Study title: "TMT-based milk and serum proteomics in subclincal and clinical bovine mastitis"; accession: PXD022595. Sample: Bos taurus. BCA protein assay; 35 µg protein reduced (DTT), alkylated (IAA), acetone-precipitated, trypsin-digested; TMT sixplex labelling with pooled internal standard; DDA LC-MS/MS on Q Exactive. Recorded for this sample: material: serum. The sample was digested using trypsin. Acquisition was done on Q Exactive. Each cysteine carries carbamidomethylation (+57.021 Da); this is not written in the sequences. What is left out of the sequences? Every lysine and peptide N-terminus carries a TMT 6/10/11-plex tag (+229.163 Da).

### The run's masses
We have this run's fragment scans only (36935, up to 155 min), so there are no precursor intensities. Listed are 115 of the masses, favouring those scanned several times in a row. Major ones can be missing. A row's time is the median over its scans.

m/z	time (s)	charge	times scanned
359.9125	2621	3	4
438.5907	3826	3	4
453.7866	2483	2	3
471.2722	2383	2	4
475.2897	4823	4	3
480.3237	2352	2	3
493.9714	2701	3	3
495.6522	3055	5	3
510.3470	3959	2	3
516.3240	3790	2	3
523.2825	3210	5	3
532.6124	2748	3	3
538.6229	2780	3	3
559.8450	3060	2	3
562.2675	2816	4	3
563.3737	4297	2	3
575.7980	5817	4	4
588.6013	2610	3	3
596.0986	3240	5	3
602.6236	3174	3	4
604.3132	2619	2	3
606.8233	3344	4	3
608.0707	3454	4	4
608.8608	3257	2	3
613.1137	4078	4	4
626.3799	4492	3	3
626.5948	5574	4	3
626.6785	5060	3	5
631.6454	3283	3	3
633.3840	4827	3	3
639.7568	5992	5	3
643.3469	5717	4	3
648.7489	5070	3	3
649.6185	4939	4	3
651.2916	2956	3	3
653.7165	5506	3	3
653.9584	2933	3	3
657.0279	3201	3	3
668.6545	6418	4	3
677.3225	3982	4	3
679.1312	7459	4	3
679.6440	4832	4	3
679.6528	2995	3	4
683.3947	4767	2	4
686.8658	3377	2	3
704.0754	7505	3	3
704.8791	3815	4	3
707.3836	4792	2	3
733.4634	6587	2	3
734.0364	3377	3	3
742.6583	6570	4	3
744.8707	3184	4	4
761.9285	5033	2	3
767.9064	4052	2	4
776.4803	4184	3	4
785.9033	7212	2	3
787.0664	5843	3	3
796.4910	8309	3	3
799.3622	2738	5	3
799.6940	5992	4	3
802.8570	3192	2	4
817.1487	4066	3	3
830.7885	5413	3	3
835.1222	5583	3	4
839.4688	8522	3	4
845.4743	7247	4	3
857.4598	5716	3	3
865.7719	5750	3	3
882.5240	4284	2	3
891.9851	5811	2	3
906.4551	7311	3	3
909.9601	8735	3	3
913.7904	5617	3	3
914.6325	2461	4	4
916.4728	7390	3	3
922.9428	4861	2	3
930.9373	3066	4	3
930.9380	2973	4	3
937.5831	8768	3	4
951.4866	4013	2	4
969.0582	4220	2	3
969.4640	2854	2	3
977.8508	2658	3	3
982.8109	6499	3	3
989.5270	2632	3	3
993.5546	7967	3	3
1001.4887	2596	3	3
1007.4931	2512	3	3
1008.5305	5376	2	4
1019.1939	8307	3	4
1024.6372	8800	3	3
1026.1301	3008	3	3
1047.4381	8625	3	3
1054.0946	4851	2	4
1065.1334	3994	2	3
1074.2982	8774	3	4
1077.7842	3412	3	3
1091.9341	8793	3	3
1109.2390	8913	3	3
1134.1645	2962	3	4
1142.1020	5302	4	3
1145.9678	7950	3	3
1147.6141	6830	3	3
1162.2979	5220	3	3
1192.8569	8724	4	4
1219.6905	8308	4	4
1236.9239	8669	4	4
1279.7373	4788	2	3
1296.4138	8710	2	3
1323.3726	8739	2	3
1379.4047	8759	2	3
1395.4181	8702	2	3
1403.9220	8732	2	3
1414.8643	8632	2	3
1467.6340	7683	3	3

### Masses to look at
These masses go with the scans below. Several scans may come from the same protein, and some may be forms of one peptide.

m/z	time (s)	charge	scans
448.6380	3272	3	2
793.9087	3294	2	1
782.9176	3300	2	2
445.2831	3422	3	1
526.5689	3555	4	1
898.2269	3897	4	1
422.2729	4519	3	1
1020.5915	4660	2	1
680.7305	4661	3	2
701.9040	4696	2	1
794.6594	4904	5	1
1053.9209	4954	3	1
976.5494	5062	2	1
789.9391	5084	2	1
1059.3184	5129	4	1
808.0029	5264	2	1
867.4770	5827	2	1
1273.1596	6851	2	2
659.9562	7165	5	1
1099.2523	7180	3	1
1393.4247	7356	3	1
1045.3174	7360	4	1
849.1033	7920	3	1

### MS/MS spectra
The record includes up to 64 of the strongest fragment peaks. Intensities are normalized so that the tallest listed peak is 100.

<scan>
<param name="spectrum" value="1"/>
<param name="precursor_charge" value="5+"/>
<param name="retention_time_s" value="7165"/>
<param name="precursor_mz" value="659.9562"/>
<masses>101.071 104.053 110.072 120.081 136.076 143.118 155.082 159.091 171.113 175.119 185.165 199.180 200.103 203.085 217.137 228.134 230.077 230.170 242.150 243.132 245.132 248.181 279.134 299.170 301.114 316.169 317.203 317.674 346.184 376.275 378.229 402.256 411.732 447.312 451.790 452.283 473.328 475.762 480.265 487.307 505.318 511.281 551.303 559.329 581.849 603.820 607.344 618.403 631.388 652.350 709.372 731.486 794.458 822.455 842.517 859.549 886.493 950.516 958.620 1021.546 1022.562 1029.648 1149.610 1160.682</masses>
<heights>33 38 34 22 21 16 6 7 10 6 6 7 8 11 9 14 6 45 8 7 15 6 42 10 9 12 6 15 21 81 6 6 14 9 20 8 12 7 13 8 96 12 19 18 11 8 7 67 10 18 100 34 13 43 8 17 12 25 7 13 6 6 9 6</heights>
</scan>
Peptide: SYATGIQAQGGTNINDAMLMAVQLLEK
Confidence: very high, 99%
Peak annotations: 101.071 (imm(Q)) | 104.053 (imm(M)) | 136.076 (imm(Y)) | 143.118 (int GI-CO) | 171.113 (int GI) | 200.103 (int QA) | 203.085 (int AM) | 217.137 (int ML-CO) | 228.134 (int NI) | 230.077 (int ND) | 230.170 (whole tag) | 242.150 (int IQ) | 243.132 (int LE) | 245.132 (int ML) | 299.170 (int GIQ) | 301.114 (int NDA) | 316.169 (int AML) | 317.203 (b1) | 376.275 (y1) | 480.265 (b2) | 487.307 (y2-H2O) | 505.318 (y2) | 551.303 (b3) | 618.403 (y3) | 652.350 (b4) | 709.372 (b5) | 731.486 (y4) | 794.458 (a6) | 822.455 (b6) | 842.517 (y5-NH3) | 859.549 (y5) | 950.516 (b7) | 958.620 (y6) | 1021.546 (b8) | 1029.648 (y7) | 1149.610 (b9) | 1160.682 (y8)

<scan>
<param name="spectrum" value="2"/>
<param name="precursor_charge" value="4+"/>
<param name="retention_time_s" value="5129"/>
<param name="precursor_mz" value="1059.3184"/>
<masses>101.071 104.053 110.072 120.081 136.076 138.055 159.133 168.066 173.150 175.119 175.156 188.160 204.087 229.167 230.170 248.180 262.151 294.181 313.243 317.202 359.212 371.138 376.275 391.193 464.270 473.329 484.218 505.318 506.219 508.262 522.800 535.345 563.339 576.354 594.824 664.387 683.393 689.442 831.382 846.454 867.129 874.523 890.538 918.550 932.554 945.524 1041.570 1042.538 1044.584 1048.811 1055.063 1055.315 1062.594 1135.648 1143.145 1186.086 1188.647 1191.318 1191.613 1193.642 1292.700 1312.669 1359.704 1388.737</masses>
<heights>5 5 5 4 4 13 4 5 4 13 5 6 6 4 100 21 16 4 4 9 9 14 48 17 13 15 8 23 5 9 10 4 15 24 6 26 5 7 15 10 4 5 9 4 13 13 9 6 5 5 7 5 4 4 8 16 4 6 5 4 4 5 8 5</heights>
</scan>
Peptide: SFVTPLTSMVITKPEGQEQSQVAEKPVEDESR
Confidence: very high, 99%
Peak annotations: 101.071 (imm(Q)) | 104.053 (imm(M)) | 120.081 (imm(F)) | 175.119 (y1) | 230.170 (whole tag) | 262.151 (y2) | 317.202 (b1) | 391.193 (y3) | 464.270 (b2) | 506.219 (y4) | 535.345 (a3) | 563.339 (b3) | 594.824 (y8++) | 664.387 (b4) | 831.382 (y7) | 874.523 (b6) | 932.554 (b13++) | 1044.584 (b8-H2O) | 1055.063 (p-NH3++++) | 1055.315 (p-NH3++++ M+1) | 1062.594 (b8) | 1186.086 (y19++) | 1188.647 (y8) | 1193.642 (b9) | 1292.700 (b10)

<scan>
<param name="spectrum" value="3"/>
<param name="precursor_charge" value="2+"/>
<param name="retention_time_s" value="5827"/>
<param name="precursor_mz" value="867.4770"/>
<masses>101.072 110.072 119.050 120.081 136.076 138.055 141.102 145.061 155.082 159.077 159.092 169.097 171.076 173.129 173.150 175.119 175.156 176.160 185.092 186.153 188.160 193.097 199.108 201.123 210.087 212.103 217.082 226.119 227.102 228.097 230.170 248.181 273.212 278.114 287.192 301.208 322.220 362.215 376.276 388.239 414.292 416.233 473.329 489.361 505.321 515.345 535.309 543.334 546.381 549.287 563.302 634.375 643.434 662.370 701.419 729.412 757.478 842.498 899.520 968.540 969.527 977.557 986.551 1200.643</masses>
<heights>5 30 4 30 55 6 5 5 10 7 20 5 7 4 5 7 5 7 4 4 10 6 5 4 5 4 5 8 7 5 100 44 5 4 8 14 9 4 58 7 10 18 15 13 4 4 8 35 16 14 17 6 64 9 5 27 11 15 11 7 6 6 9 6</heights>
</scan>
Peptide: unknown

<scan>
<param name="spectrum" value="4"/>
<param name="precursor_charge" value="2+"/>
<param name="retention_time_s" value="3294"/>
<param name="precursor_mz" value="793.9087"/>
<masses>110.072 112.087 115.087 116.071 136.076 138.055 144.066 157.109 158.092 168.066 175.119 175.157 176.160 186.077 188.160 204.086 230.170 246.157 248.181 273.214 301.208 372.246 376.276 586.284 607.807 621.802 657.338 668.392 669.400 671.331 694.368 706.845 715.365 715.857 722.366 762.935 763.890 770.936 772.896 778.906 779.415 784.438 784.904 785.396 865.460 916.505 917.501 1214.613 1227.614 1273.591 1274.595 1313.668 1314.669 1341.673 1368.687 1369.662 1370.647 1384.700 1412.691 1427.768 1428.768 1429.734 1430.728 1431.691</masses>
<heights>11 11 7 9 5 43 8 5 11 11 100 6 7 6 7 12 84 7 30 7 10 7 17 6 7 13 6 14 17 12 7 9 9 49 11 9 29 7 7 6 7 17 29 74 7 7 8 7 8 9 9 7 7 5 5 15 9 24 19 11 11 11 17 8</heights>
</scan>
Peptide: AAAQEQYSAAVAR with a sodium ion in place of a proton (+21.982 Da); the site is not settled
Confidence: low, 40%
Runners-up: other - low, 60%
Peak annotations: 112.087 (imm(R-NH3)) | 136.076 (imm(Y)) | 157.109 (y1-H2O) | 158.092 (y1-NH3) | 175.119 (y1) | 230.170 (whole tag) | 246.157 (y2) | 273.214 (a1) | 301.208 (b1) | 372.246 (b2) | 694.368 (a5) | 722.366 (b5) | 784.904 (p-H2O++) | 785.396 (p-NH3++) | 865.460 (y8) | 1313.668 (a11) | 1314.669 (a11 M+1) | 1341.673 (b11) | 1384.700 (a12) | 1412.691 (b12)

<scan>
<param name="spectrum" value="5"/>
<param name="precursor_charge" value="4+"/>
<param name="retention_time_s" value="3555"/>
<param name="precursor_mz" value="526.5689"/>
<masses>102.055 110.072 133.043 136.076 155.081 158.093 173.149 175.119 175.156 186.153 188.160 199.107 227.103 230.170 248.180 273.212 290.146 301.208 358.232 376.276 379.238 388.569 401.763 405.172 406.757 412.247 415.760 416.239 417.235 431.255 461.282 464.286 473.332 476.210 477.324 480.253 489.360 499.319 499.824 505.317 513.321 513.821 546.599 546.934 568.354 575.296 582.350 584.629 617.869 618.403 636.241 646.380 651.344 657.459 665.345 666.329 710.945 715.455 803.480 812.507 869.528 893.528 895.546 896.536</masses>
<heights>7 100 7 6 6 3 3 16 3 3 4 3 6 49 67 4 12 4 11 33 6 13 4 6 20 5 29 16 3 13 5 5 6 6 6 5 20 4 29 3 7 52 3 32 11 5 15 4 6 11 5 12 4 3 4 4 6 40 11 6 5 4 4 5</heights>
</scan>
Peptide: AN(+0.98)GKPVHAGPPEIK
Confidence: very high, 99%
Peak annotations: 102.055 (imm(E)) | 110.072 (imm(H)) | 155.081 (int GP) | 199.107 (int PE-CO) | 227.103 (int PE) | 230.170 (whole tag) | 273.212 (a1) | 301.208 (b1) | 358.232 (y4++) | 376.276 (y1) | 388.569 (b7+++) | 406.757 (y5++) | 412.247 (b8+++) | 415.760 (b4++) | 416.239 (b2) | 431.255 (b9+++) | 464.286 (b5++) | 489.360 (y2) | 513.821 (b6++) | 582.350 (b7++) | 617.869 (b8++) | 618.403 (y3) | 646.380 (b9++) | 715.455 (y4) | 812.507 (y5) | 869.528 (y6)

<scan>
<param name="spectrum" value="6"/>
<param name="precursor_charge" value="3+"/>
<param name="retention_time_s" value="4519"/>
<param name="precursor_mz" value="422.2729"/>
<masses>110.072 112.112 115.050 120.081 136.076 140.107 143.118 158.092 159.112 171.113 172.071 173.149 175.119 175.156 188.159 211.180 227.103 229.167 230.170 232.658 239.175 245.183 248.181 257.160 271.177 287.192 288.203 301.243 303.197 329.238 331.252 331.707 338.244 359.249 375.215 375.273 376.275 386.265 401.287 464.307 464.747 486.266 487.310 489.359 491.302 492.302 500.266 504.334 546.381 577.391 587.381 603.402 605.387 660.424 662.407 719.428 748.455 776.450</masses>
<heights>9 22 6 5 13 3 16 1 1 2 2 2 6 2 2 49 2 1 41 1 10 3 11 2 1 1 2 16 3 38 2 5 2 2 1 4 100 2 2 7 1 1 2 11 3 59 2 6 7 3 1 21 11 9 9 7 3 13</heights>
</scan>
Peptide: VYLGGGLK
Confidence: very high, 99%
Peak annotations: 115.050 (int GG) | 136.076 (imm(Y)) | 143.118 (int LG-CO) | 171.113 (int LG) | 172.071 (int GGG) | 230.170 (whole tag) | 245.183 (y2++) | 301.243 (a1) | 329.238 (b1) | 359.249 (y1-NH3) | 376.275 (y1) | 464.307 (a2) | 489.359 (y2) | 492.302 (b2) | 546.381 (y3) | 577.391 (a3) | 587.381 (b3-H2O) | 603.402 (y4) | 605.387 (b3) | 660.424 (y5) | 662.407 (b4) | 719.428 (b5) | 748.455 (a6) | 776.450 (b6)

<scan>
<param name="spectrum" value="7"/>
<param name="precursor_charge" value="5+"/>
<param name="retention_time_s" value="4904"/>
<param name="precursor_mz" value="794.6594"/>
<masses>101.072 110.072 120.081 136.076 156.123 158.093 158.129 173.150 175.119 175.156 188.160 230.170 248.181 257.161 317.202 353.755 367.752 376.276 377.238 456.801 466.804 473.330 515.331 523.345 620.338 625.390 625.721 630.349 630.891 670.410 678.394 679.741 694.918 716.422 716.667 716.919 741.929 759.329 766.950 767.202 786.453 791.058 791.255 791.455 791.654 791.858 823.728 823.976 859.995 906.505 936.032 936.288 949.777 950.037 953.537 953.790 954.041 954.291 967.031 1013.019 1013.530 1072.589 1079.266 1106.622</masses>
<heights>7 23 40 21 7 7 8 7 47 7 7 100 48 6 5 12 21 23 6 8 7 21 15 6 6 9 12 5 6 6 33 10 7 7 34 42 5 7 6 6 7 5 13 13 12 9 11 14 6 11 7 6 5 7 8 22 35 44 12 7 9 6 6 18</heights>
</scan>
Peptide: FKPTLSQQQKYPEKQDTVIDGSFIVR
Confidence: low, 45%
Runners-up: FKPTLSQQQKYPEKQDTVLDGSFIVR - low, 45%
I/L variants: identical fragment masses.
Peak annotations, assuming the first: 101.072 (imm(Q)) | 120.081 (imm(F)) | 136.076 (imm(Y)) | 158.093 (y1-NH3) | 175.119 (y1) | 230.170 (whole tag) | 257.161 (y2-NH3) | 367.752 (b2++) | 377.238 (b1) | 466.804 (b4++) | 523.345 (b5++) | 625.390 (b10+++) | 625.721 (b10+++ M+1) | 630.891 (b7++) | 678.394 (y6) | 679.741 (b11+++) | 694.918 (b8++) | 791.058 (p-H2O^5) | 791.255 (p-NH3^5) | 791.455 (p-NH3^5 M+1) | 791.654 (p-NH3^5 M+2) | 791.858 (p-NH3^5 M+3) | 906.505 (y8) | 967.031 (y15++) | 1079.266 (y24+++) | 1106.622 (y10)

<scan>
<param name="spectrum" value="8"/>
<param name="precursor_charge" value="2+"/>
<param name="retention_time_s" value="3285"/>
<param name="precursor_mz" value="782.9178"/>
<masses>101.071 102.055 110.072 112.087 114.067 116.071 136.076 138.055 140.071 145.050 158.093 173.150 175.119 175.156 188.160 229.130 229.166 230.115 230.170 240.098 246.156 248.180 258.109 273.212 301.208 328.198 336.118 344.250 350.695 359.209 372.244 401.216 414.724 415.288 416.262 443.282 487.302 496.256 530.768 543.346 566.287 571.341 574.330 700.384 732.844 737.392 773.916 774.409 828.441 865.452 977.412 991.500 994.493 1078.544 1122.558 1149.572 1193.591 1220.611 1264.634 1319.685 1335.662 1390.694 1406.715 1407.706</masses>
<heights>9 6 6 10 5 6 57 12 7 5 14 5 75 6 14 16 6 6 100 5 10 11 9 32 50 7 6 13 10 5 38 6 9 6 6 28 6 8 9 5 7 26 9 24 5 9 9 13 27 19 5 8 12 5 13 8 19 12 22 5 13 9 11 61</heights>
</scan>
Peptide: AAAQEQYSAAVAR
Confidence: very high, 99%
Peak annotations: 101.071 (imm(Q)) | 102.055 (imm(E)) | 112.087 (imm(R-NH3)) | 136.076 (imm(Y)) | 158.093 (y1-NH3) | 175.119 (y1) | 229.130 (y2-NH3) | 230.115 (int SAA) | 230.170 (whole tag) | 240.098 (int QE-H2O) | 246.156 (y2) | 258.109 (int QE) | 273.212 (a1) | 301.208 (b1) | 328.198 (y3-NH3) | 344.250 (a2) | 372.244 (b2) | 415.288 (a3) | 416.262 (y4) | 443.282 (b3) | 487.302 (y5) | 543.346 (a4) | 571.341 (b4) | 574.330 (y6) | 700.384 (b5) | 737.392 (y7) | 773.916 (p-H2O++) | 774.409 (p-NH3++) | 828.441 (b6) | 865.452 (y8) | 991.500 (b7) | 994.493 (y9) | 1078.544 (b8) | 1122.558 (y10) | 1149.572 (b9) | 1193.591 (y11) | 1220.611 (b10) | 1264.634 (y12) | 1319.685 (b11)

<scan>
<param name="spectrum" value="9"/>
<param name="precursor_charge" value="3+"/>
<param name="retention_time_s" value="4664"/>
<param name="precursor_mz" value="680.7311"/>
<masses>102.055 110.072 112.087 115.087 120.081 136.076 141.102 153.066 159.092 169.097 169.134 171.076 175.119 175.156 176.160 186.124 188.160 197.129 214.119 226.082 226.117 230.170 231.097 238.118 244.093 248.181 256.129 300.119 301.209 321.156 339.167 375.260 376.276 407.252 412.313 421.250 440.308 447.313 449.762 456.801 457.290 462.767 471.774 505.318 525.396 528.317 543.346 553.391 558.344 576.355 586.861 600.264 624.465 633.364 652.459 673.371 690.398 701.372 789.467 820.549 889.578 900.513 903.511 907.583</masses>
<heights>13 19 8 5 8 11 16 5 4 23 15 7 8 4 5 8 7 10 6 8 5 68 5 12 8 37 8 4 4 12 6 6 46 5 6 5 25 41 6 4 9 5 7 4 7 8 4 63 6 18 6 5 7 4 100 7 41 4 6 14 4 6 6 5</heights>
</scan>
Peptide: PLLVPASTENVNEAK
Confidence: very high, 99%
Peak annotations: 102.055 (imm(E)) | 141.102 (int PA-CO) | 169.097 (int PA) | 169.134 (int VP-CO) | 186.124 (int NV-CO) | 197.129 (int VP) | 214.119 (int NV) | 226.082 (int EN-H2O) | 230.170 (whole tag) | 231.097 (int TE) | 238.118 (int PAS-H2O) | 244.093 (int EN) | 256.129 (int PAS) | 376.276 (y1) | 412.313 (a2) | 440.308 (b2) | 447.313 (y2) | 525.396 (a3) | 553.391 (b3) | 558.344 (y3-H2O) | 576.355 (y3) | 600.264 (int PASTEN) | 624.465 (a4) | 652.459 (b4) | 673.371 (y4-NH3) | 690.398 (y4) | 789.467 (y5) | 820.549 (b6) | 889.578 (b7-H2O) | 903.511 (y6) | 907.583 (b7)

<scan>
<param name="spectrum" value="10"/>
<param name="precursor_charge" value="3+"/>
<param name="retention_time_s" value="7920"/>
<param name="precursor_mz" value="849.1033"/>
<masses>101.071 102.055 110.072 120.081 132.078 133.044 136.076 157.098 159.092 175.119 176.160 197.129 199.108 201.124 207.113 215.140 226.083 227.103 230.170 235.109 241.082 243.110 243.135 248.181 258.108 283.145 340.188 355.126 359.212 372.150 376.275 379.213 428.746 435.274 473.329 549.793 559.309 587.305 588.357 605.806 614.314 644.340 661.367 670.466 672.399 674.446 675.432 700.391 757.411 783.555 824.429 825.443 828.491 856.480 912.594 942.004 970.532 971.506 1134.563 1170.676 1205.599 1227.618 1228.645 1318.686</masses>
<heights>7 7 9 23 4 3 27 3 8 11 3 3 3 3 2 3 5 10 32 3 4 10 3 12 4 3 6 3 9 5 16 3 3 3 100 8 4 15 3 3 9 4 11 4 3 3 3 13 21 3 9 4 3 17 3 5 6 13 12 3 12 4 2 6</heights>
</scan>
Peptide: EPMIGVNQELAYFYPELFR
Confidence: very high, 99%
Peak annotations: 101.071 (imm(Q)) | 102.055 (imm(E)) | 120.081 (imm(F)) | 136.076 (imm(Y)) | 175.119 (y1) | 230.170 (whole tag) | 340.188 (int PEL) | 359.212 (b1) | 372.150 (int NQE) | 435.274 (y3) | 559.309 (a3) | 587.305 (b3) | 644.340 (y5-NH3) | 661.367 (y5) | 672.399 (a4) | 700.391 (b4) | 757.411 (b5) | 824.429 (y6) | 828.491 (a6) | 856.480 (b6) | 971.506 (y7) | 1134.563 (y8) | 1205.599 (y9) | 1227.618 (b9) | 1318.686 (y10)

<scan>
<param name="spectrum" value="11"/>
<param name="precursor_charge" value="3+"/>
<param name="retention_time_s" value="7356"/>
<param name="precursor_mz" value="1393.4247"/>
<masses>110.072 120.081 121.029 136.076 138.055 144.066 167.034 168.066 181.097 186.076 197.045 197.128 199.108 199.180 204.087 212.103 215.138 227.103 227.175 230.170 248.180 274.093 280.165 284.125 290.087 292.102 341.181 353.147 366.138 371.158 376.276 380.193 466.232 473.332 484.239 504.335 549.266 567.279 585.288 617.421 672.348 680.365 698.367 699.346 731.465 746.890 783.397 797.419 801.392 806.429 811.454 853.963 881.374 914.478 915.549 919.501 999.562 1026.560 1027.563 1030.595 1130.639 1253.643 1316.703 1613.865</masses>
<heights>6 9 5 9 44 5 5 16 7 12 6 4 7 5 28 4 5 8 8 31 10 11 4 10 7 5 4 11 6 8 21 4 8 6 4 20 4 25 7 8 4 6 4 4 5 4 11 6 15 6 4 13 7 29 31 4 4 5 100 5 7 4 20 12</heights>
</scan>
Peptide: ANQEELLPEGSITLIILLTDGDPTVGETNPSNIQK
Confidence: high, 90%
Peak annotations: 181.097 (int PT-H2O) | 197.128 (int IT-H2O) | 199.108 (int PT) | 199.180 (int LL-CO) | 212.103 (int NP) | 215.138 (int IT) | 227.103 (int PE) | 227.175 (int LL) | 230.170 (whole tag) | 284.125 (int PEG) | 371.158 (int PEGS) | 376.276 (y1) | 484.239 (int PEGSI) | 504.335 (y2) | 585.288 (int PEGSIT) | 617.421 (y3) | 672.348 (b4) | 731.465 (y4) | 801.392 (b5) | 914.478 (b6) | 915.549 (y6) | 999.562 (a7) | 1027.563 (b7) | 1130.639 (y8) | 1316.703 (y10) | 1613.865 (y13)

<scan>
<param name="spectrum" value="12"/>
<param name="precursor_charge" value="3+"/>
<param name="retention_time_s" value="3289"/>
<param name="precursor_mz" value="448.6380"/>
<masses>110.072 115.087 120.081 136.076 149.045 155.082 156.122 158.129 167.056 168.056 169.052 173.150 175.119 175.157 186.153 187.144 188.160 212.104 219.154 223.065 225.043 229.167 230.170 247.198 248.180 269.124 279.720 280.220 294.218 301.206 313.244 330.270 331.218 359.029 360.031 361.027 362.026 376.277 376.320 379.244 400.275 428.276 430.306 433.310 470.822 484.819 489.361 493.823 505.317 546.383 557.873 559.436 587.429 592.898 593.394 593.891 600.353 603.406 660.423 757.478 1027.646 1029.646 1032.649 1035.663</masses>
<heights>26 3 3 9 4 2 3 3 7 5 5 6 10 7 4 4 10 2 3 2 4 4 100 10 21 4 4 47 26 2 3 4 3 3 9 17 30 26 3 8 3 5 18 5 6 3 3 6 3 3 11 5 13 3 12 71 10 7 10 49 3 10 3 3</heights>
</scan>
Peptide: KPGGGLK
Confidence: very high, 99%
Peak annotations: 212.104 (int PGG) | 230.170 (whole tag) | 269.124 (int PGGG) | 294.218 (b1++) | 376.277 (y1) | 379.244 (y6++) | 428.276 (b5++) | 484.819 (b6++) | 489.361 (y2) | 546.383 (y3) | 559.436 (a1) | 587.429 (b1) | 603.406 (y4) | 660.423 (y5) | 757.478 (y6)

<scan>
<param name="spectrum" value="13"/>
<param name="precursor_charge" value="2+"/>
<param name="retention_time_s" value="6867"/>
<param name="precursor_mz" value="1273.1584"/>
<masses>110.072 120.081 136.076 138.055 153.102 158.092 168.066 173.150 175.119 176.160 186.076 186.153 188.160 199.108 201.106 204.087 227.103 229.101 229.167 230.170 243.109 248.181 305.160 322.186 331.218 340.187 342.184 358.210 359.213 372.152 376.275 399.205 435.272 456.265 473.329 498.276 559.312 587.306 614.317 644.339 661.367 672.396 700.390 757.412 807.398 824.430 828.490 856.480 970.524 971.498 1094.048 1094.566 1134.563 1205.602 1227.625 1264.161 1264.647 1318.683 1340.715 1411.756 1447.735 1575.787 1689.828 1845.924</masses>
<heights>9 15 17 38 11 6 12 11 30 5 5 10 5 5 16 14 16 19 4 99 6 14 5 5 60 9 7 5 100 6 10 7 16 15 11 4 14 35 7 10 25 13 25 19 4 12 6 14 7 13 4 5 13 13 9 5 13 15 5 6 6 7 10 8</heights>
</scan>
The same neutral mass as scan 10, in a different charge state, but 18 min earlier. Recurring here: that scan's y1, y3, y5, y6, y7, y8, y9 and y10.
Peptide: EPMIGVNQELAYFYPELFR
Confidence: very high, 99%
Peak annotations: 120.081 (imm(F)) | 136.076 (imm(Y)) | 158.092 (y1-NH3) | 175.119 (y1) | 199.108 (int PE-CO) | 201.106 (int PM-CO) | 227.103 (int PE) | 229.101 (int PM) | 230.170 (whole tag) | 243.109 (int NQ) | 305.160 (y2-NH3) | 322.186 (y2) | 331.218 (a1) | 340.187 (int PEL) | 342.184 (int PMI) | 359.213 (b1) | 372.152 (int NQE) | 399.205 (int PMIG) | 435.272 (y3) | 456.265 (b2) | 498.276 (int PMIGV) | 559.312 (a3) | 587.306 (b3) | 644.339 (y5-NH3) | 661.367 (y5) | 672.396 (a4) | 700.390 (b4) | 757.412 (b5) | 807.398 (y6-NH3) | 824.430 (y6) | 828.490 (a6) | 856.480 (b6) | 970.524 (b7) | 971.498 (y7) | 1094.048 (y18++) | 1134.563 (y8) | 1205.602 (y9) | 1227.625 (b9) | 1264.647 (p-NH3++) | 1318.683 (y10) | 1340.715 (b10) | 1411.756 (b11) | 1447.735 (y11) | 1575.787 (y12) | 1689.828 (y13) | 1845.924 (y15)

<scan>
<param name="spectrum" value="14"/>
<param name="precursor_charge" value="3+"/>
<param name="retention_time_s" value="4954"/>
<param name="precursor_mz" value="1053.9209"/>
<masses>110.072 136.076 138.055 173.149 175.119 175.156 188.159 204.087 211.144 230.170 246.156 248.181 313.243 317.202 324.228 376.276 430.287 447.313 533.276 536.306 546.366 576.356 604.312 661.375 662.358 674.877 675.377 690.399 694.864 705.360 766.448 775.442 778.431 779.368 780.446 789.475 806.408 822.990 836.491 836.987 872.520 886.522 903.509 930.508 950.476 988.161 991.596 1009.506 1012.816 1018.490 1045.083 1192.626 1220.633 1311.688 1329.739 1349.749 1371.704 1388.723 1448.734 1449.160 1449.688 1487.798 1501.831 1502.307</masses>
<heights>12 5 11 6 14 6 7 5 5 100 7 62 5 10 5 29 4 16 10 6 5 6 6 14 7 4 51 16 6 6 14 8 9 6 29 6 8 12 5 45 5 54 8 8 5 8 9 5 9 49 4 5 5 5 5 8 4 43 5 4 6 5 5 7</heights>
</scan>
Compared with scan 9, the neutral mass is about 1119.57 Da heavier. Recurring here: that scan's y1, y2, y3, y4 and y6.
Peptide: SSEATTWKPLLVPASTENVNEAK
Confidence: very high, 99%
Peak annotations: 211.144 (int PL) | 230.170 (whole tag) | 317.202 (b1) | 324.228 (int PLL) | 376.276 (y1) | 430.287 (y2-NH3) | 447.313 (y2) | 533.276 (b3) | 576.356 (y3) | 604.312 (b4) | 675.377 (b8++) | 690.399 (y4) | 694.864 (y11++) | 705.360 (b5) | 780.446 (b10++) | 806.408 (b6) | 836.987 (b11++) | 886.522 (b12++) | 903.509 (y6) | 1220.633 (y9) | 1349.749 (b8) | 1371.704 (y11-NH3) | 1388.723 (y11) | 1487.798 (y12)

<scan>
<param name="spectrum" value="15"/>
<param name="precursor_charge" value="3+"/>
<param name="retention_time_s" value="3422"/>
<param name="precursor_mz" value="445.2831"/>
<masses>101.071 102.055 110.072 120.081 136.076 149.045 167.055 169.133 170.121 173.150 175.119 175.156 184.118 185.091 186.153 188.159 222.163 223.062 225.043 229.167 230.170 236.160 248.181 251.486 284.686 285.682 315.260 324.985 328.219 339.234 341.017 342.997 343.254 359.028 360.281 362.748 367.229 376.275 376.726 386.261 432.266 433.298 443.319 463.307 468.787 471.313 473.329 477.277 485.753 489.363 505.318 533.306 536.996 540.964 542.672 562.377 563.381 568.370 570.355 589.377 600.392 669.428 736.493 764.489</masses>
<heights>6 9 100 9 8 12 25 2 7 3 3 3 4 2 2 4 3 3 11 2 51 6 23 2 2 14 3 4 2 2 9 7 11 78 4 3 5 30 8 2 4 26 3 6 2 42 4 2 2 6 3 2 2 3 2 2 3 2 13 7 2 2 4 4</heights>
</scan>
Peptide: LQPPVHGK
Confidence: very high, 99%
Peak annotations: 101.071 (imm(Q)) | 110.072 (imm(H)) | 230.170 (whole tag) | 285.682 (y3++) | 315.260 (a1) | 343.254 (b1) | 376.275 (y1) | 432.266 (y6++) | 433.298 (y2) | 443.319 (a2) | 471.313 (b2) | 568.370 (b3) | 570.355 (y3) | 669.428 (y4) | 736.493 (a5) | 764.489 (b5)

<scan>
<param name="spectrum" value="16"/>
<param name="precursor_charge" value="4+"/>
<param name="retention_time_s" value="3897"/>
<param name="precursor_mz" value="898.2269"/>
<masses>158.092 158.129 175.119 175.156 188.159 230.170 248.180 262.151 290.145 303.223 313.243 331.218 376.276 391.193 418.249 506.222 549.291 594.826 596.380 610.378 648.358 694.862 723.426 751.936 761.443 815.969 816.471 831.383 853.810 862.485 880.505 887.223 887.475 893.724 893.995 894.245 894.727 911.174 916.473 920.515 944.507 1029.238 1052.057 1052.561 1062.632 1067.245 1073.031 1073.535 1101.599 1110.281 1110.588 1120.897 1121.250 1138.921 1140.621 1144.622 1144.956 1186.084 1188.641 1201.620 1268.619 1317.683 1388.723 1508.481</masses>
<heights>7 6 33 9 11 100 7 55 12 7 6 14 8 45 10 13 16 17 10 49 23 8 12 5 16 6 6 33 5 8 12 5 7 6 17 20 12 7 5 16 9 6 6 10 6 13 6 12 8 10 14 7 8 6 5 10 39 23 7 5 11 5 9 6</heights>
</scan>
Against scan 2, this peptide measures about 644.37 Da lighter. The peaks in common include that scan's y1, y2, y3, y4, y7, y8, y8++ and y19++. Moved by the same mass, divided by the ion's charge: scan 2's b13++ to 610.378 (b7++ here).
Peptide: TSMVITKPEGQEQSQVAEKPVEDESR
Confidence: very high, 99%
Peak annotations: 158.092 (y1-NH3) | 175.119 (y1) | 230.170 (whole tag) | 262.151 (y2) | 303.223 (a1) | 331.218 (b1) | 391.193 (y3) | 418.249 (b2) | 506.222 (y4) | 549.291 (b3) | 594.826 (y8++) | 610.378 (b7++) | 648.358 (b4) | 694.862 (y10++) | 723.426 (b9++) | 751.936 (b10++) | 761.443 (b5) | 815.969 (b11++) | 816.471 (b11++ M+1) | 831.383 (y7) | 862.485 (b6) | 893.724 (p-H2O++++) | 920.515 (b19+++) | 944.507 (b13++) | 1052.057 (b15++) | 1052.561 (b15++ M+1) | 1067.245 (b23+++) | 1073.031 (y17++) | 1073.535 (y17++ M+1) | 1101.599 (b16++) | 1186.084 (y19++) | 1188.641 (y8) | 1317.683 (y9) | 1388.723 (y10)

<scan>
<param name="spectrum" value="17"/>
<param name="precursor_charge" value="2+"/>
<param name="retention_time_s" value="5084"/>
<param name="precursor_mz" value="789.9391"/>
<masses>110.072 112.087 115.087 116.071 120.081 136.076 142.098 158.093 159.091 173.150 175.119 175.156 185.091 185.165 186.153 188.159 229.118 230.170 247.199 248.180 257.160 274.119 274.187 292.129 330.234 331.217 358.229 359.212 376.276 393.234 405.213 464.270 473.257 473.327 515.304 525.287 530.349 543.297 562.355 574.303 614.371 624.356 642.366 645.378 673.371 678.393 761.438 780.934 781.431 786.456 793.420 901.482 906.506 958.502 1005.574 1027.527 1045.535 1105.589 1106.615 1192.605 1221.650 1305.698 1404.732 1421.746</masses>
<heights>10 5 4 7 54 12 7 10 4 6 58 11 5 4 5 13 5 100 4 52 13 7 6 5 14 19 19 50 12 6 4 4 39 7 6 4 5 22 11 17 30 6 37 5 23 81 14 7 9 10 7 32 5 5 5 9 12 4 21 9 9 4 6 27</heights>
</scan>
Peptide: QDTVIDGSFIVR
Confidence: low, 50%
Runners-up: QDTVLDGSFIVR - low, 50%
I/L variants: identical fragment masses.
Peak annotations, assuming the first: 112.087 (imm(R-NH3)) | 120.081 (imm(F)) | 158.093 (y1-NH3) | 175.119 (y1) | 229.118 (int ID) | 230.170 (whole tag) | 257.160 (y2-NH3) | 274.119 (int GSF-H2O) | 274.187 (y2) | 292.129 (int GSF) | 330.234 (a1) | 358.229 (b1) | 405.213 (int GSFI) | 473.257 (b2) | 574.303 (b3) | 645.378 (a4) | 673.371 (b4) | 678.393 (y6) | 780.934 (p-H2O++) | 781.431 (p-NH3++) | 786.456 (b5) | 793.420 (y7) | 901.482 (b6) | 906.506 (y8) | 958.502 (b7) | 1005.574 (y9) | 1027.527 (b8-H2O) | 1045.535 (b8) | 1106.615 (y10) | 1192.605 (b9) | 1221.650 (y11) | 1305.698 (b10)

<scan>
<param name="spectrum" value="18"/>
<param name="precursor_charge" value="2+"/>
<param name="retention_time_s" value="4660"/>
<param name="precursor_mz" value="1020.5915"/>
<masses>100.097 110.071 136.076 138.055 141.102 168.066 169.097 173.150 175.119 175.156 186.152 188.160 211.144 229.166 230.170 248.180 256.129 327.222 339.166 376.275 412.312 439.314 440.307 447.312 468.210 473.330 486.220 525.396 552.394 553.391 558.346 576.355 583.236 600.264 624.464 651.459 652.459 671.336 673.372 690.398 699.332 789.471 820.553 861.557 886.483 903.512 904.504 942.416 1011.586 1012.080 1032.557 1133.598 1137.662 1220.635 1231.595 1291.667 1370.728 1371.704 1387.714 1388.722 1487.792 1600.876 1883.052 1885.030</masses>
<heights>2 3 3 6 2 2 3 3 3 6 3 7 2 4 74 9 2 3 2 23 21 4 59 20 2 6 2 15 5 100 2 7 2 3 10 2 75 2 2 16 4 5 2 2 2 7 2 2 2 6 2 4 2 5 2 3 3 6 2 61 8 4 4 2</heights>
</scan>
Same neutral mass as scan 9, in a different charge state and at about the same time. The peaks in common include that scan's b4, b6, y1, y2, y3, y4, y5 and y6.
Peptide: PLLVPASTENVNEAK
Confidence: very high, 99%
Peak annotations: 141.102 (int PA-CO) | 169.097 (int PA) | 230.170 (whole tag) | 256.129 (int PAS) | 327.222 (b1) | 376.275 (y1) | 412.312 (a2) | 440.307 (b2) | 447.312 (y2) | 486.220 (int PASTE) | 525.396 (a3) | 553.391 (b3) | 558.346 (y3-H2O) | 576.355 (y3) | 600.264 (int PASTEN) | 624.464 (a4) | 652.459 (b4) | 673.372 (y4-NH3) | 690.398 (y4) | 789.471 (y5) | 820.553 (b6) | 886.483 (y6-NH3) | 903.512 (y6) | 1011.586 (p-H2O++) | 1012.080 (p-NH3++) | 1032.557 (y7) | 1133.598 (y8) | 1137.662 (b9) | 1220.635 (y9) | 1291.667 (y10) | 1371.704 (y11-NH3) | 1388.722 (y11) | 1487.792 (y12) | 1600.876 (y13)

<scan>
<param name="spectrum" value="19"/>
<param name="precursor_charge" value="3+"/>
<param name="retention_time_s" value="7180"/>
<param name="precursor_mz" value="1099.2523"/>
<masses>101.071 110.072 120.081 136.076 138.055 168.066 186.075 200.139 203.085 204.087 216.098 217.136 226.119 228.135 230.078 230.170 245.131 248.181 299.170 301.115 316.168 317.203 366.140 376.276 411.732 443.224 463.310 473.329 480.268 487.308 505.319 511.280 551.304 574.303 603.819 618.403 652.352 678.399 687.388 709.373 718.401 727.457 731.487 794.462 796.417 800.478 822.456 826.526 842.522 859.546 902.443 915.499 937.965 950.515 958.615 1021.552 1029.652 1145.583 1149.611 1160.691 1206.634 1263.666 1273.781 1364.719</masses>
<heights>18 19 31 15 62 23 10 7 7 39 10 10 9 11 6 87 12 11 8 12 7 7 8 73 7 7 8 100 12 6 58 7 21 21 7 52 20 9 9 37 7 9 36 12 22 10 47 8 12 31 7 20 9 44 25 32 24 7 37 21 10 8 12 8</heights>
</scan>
The same neutral mass as scan 1, at another charge and at about the same time. Recurring here: that scan's y1, y2, y3, y4, y5, y6, y7 and y8.
Peptide: SYATGIQAQGGTNINDAMLMAVQLLEK
Confidence: very high, 99%
Peak annotations: 101.071 (imm(Q)) | 136.076 (imm(Y)) | 200.139 (int NI-CO) | 203.085 (int AM) | 216.098 (int TN) | 217.136 (int ML-CO) | 228.135 (int NI) | 230.078 (int ND) | 230.170 (whole tag) | 245.131 (int ML) | 299.170 (int GIQ) | 301.115 (int NDA) | 316.168 (int AML) | 317.203 (b1) | 376.276 (y1) | 443.224 (int TNIN) | 480.268 (b2) | 487.308 (y2-H2O) | 505.319 (y2) | 551.304 (b3) | 618.403 (y3) | 652.352 (b4) | 709.373 (b5) | 731.487 (y4) | 794.462 (a6) | 822.456 (b6) | 842.522 (y5-NH3) | 859.546 (y5) | 950.515 (b7) | 958.615 (y6) | 1021.552 (b8) | 1029.652 (y7) | 1149.611 (b9) | 1160.691 (y8) | 1206.634 (b10) | 1273.781 (y9)

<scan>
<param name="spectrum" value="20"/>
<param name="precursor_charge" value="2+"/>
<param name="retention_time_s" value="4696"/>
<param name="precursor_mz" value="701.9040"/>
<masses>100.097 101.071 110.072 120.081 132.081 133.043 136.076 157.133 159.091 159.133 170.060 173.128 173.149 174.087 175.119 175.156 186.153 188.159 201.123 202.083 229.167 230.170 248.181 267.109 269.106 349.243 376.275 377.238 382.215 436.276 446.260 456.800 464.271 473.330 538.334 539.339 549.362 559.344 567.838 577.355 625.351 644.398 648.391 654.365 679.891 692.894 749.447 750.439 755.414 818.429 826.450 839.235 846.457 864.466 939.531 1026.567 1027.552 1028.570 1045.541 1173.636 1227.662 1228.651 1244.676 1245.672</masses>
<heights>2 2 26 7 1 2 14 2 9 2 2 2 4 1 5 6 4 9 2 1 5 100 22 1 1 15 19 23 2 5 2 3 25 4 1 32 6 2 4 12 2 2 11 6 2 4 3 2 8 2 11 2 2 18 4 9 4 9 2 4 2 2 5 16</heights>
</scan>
Peptide: FSIATDYK
Confidence: very high, 99%
Peak annotations: 120.081 (imm(F)) | 136.076 (imm(Y)) | 173.128 (int SI-CO) | 201.123 (int SI) | 230.170 (whole tag) | 349.243 (a1) | 376.275 (y1) | 377.238 (b1) | 436.276 (a2) | 446.260 (b2-H2O) | 464.271 (b2) | 539.339 (y2) | 549.362 (a3) | 559.344 (b3-H2O) | 577.355 (b3) | 648.391 (b4) | 654.365 (y3) | 692.894 (p-H2O++) | 755.414 (y4) | 826.450 (y5) | 846.457 (b6-H2O) | 864.466 (b6) | 939.531 (y6) | 1026.567 (y7)

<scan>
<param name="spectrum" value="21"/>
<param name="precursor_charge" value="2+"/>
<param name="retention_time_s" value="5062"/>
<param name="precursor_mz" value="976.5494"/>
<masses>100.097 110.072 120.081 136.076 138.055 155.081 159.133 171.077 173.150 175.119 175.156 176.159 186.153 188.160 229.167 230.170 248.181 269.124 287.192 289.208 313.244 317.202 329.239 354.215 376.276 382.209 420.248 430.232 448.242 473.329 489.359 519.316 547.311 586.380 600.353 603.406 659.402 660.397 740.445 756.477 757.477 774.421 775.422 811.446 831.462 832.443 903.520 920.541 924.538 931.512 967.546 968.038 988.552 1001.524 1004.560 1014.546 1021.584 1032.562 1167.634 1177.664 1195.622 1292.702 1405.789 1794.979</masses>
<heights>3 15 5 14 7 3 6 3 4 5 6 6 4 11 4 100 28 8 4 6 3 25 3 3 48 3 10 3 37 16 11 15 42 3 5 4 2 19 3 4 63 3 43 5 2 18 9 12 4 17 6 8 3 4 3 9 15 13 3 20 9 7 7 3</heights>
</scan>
Peptide: SMVIDGVTYPGNIK
Confidence: very high, 99%
Peak annotations: 136.076 (imm(Y)) | 155.081 (int PG) | 230.170 (whole tag) | 269.124 (int PGN) | 289.208 (a1) | 317.202 (b1) | 376.276 (y1) | 382.209 (int PGNI) | 420.248 (a2) | 430.232 (b2-H2O) | 448.242 (b2) | 489.359 (y2) | 519.316 (a3) | 547.311 (b3) | 586.380 (y3-NH3) | 603.406 (y3) | 660.397 (b4) | 740.445 (y5-NH3) | 757.477 (y5) | 775.422 (b5) | 832.443 (b6) | 903.520 (y6-NH3) | 920.541 (y6) | 931.512 (b7) | 967.546 (p-H2O++) | 968.038 (p-NH3++) | 1004.560 (y7-NH3) | 1014.546 (b8-H2O) | 1021.584 (y7) | 1032.562 (b8) | 1167.634 (a9) | 1195.622 (b9) | 1292.702 (y10) | 1405.789 (y11)

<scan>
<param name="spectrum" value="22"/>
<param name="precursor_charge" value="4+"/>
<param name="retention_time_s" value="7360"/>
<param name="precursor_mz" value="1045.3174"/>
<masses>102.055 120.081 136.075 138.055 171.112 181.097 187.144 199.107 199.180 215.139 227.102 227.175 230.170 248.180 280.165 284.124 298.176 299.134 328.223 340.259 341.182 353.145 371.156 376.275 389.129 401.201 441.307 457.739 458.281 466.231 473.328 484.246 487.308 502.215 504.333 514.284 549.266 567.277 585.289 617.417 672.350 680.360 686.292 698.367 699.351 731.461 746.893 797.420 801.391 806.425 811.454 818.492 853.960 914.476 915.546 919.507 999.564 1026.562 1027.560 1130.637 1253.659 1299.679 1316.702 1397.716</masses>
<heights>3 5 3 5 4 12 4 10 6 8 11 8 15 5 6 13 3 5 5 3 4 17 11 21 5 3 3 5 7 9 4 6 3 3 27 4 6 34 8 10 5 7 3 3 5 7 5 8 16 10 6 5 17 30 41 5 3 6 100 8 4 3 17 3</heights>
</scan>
The same neutral mass as scan 11, in a different charge state and at about the same time. Recurring here: that scan's b7, y1, y2, y3, y4, y6, y8 and y10.
Peptide: ANQEELLPEGSITLIILLTDGDPTVGETNPSNIQK
Confidence: high, 90%
Peak annotations: 102.055 (imm(E)) | 171.112 (int PT-CO) | 181.097 (int PT-H2O) | 187.144 (int IT-CO) | 199.107 (int PT) | 199.180 (int LL-CO) | 215.139 (int IT) | 227.102 (int PE) | 227.175 (int LL) | 230.170 (whole tag) | 280.165 (int PTV-H2O) | 284.124 (int PEG) | 298.176 (int PTV) | 299.134 (int NPS) | 328.223 (int ITL) | 340.259 (int LII) | 371.156 (int PEGS) | 376.275 (y1) | 389.129 (int TDGD) | 441.307 (int ITLI) | 458.281 (y6++) | 487.308 (y2-NH3) | 504.333 (y2) | 585.289 (int PEGSIT) | 617.417 (y3) | 672.350 (b4) | 731.461 (y4) | 801.391 (b5) | 818.492 (y5) | 914.476 (b6) | 915.546 (y6) | 999.564 (a7) | 1027.560 (b7) | 1130.637 (y8) | 1253.659 (b9) | 1299.679 (y10-NH3) | 1316.702 (y10) | 1397.716 (b11)

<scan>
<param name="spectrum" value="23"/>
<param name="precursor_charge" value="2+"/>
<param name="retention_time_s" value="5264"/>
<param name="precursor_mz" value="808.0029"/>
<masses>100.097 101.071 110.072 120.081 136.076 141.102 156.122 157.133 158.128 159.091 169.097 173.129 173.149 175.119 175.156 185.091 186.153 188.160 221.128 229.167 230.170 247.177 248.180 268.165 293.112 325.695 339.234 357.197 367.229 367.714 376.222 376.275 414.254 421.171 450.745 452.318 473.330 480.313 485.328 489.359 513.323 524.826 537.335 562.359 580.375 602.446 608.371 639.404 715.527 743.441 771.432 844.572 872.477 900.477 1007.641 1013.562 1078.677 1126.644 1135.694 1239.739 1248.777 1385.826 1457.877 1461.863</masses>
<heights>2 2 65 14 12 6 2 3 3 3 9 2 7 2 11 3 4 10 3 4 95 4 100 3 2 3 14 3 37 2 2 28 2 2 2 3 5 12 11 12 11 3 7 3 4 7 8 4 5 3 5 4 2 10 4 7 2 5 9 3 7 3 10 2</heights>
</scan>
Peptide: HLGAYELLLK
Confidence: very high, 99%
Peak annotations: 110.072 (imm(H)) | 136.076 (imm(Y)) | 230.170 (whole tag) | 293.112 (int YE) | 339.234 (a1) | 367.229 (b1) | 376.275 (y1) | 421.171 (int GAYE) | 450.745 (b6++) | 452.318 (a2) | 480.313 (b2) | 489.359 (y2) | 537.335 (b3) | 580.375 (a4) | 602.446 (y3) | 608.371 (b4) | 715.527 (y4) | 743.441 (a5) | 771.432 (b5) | 844.572 (y5) | 872.477 (a6) | 900.477 (b6) | 1007.641 (y6) | 1013.562 (b7) | 1078.677 (y7) | 1126.644 (b8) | 1135.694 (y8) | 1239.739 (b9) | 1248.777 (y9)

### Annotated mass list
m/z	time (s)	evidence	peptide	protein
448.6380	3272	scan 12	KPGGGLK	ITIH4
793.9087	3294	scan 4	AAAQEQYSAAVAR with a sodium ion in place of a proton (+21.982 Da) (unlocalised) (only a guess)	ITIH4, if the peptide is right
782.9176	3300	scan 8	AAAQEQYSAAVAR	ITIH4
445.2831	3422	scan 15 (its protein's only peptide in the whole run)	LQPPVHGK	MASP1 (rests on one peptide)
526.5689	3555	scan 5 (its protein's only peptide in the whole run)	AN(+0.98)GKPVHAGPPEIK	Ig-like domain-containing protein (A0AAA9U1D2) (rests on one peptide)
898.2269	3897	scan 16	TSMVITKPEGQEQSQVAEKPVEDESR	ITIH4
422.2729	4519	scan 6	VYLGGGLK	a variant or close relative of ITIH4
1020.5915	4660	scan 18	PLLVPASTENVNEAK	ITIH4
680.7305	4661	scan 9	PLLVPASTENVNEAK	ITIH4
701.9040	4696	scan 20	FSIATDYK	SERPINA3-8
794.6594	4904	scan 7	FKPTLSQQQKYPEKQDTVIDGSFIVR (I or L uncertain)	ITIH4
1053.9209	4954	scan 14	SSEATTWKPLLVPASTENVNEAK	ITIH4
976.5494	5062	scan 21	SMVIDGVTYPGNIK	ITIH4
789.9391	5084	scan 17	QDTVIDGSFIVR (I or L uncertain)	ITIH4
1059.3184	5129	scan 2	SFVTPLTSMVITKPEGQEQSQVAEKPVEDESR	ITIH4
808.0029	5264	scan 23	HLGAYELLLK	ITIH4
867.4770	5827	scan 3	unlabelled	-
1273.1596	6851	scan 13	EPMIGVNQELAYFYPELFR	CSN1S1
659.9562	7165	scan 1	SYATGIQAQGGTNINDAMLMAVQLLEK	ITIH4
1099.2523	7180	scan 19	SYATGIQAQGGTNINDAMLMAVQLLEK	ITIH4
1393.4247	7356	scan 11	ANQEELLPEGSITLIILLTDGDPTVGETNPSNIQK	a variant or close relative of ITIH4
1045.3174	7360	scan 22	ANQEELLPEGSITLIILLTDGDPTVGETNPSNIQK	a variant or close relative of ITIH4
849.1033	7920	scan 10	EPMIGVNQELAYFYPELFR	CSN1S1

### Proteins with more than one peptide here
- Scans 1, 2, 6, 7, 8, 9, 11, 12, 14, 16, 17, 18, 19, 21, 22 and 23: 13 peptides of Inter-alpha-trypsin inhibitor heavy chain H4 (ITIH4, Q3T052) or of its close relatives. Scan 4 may belong here too.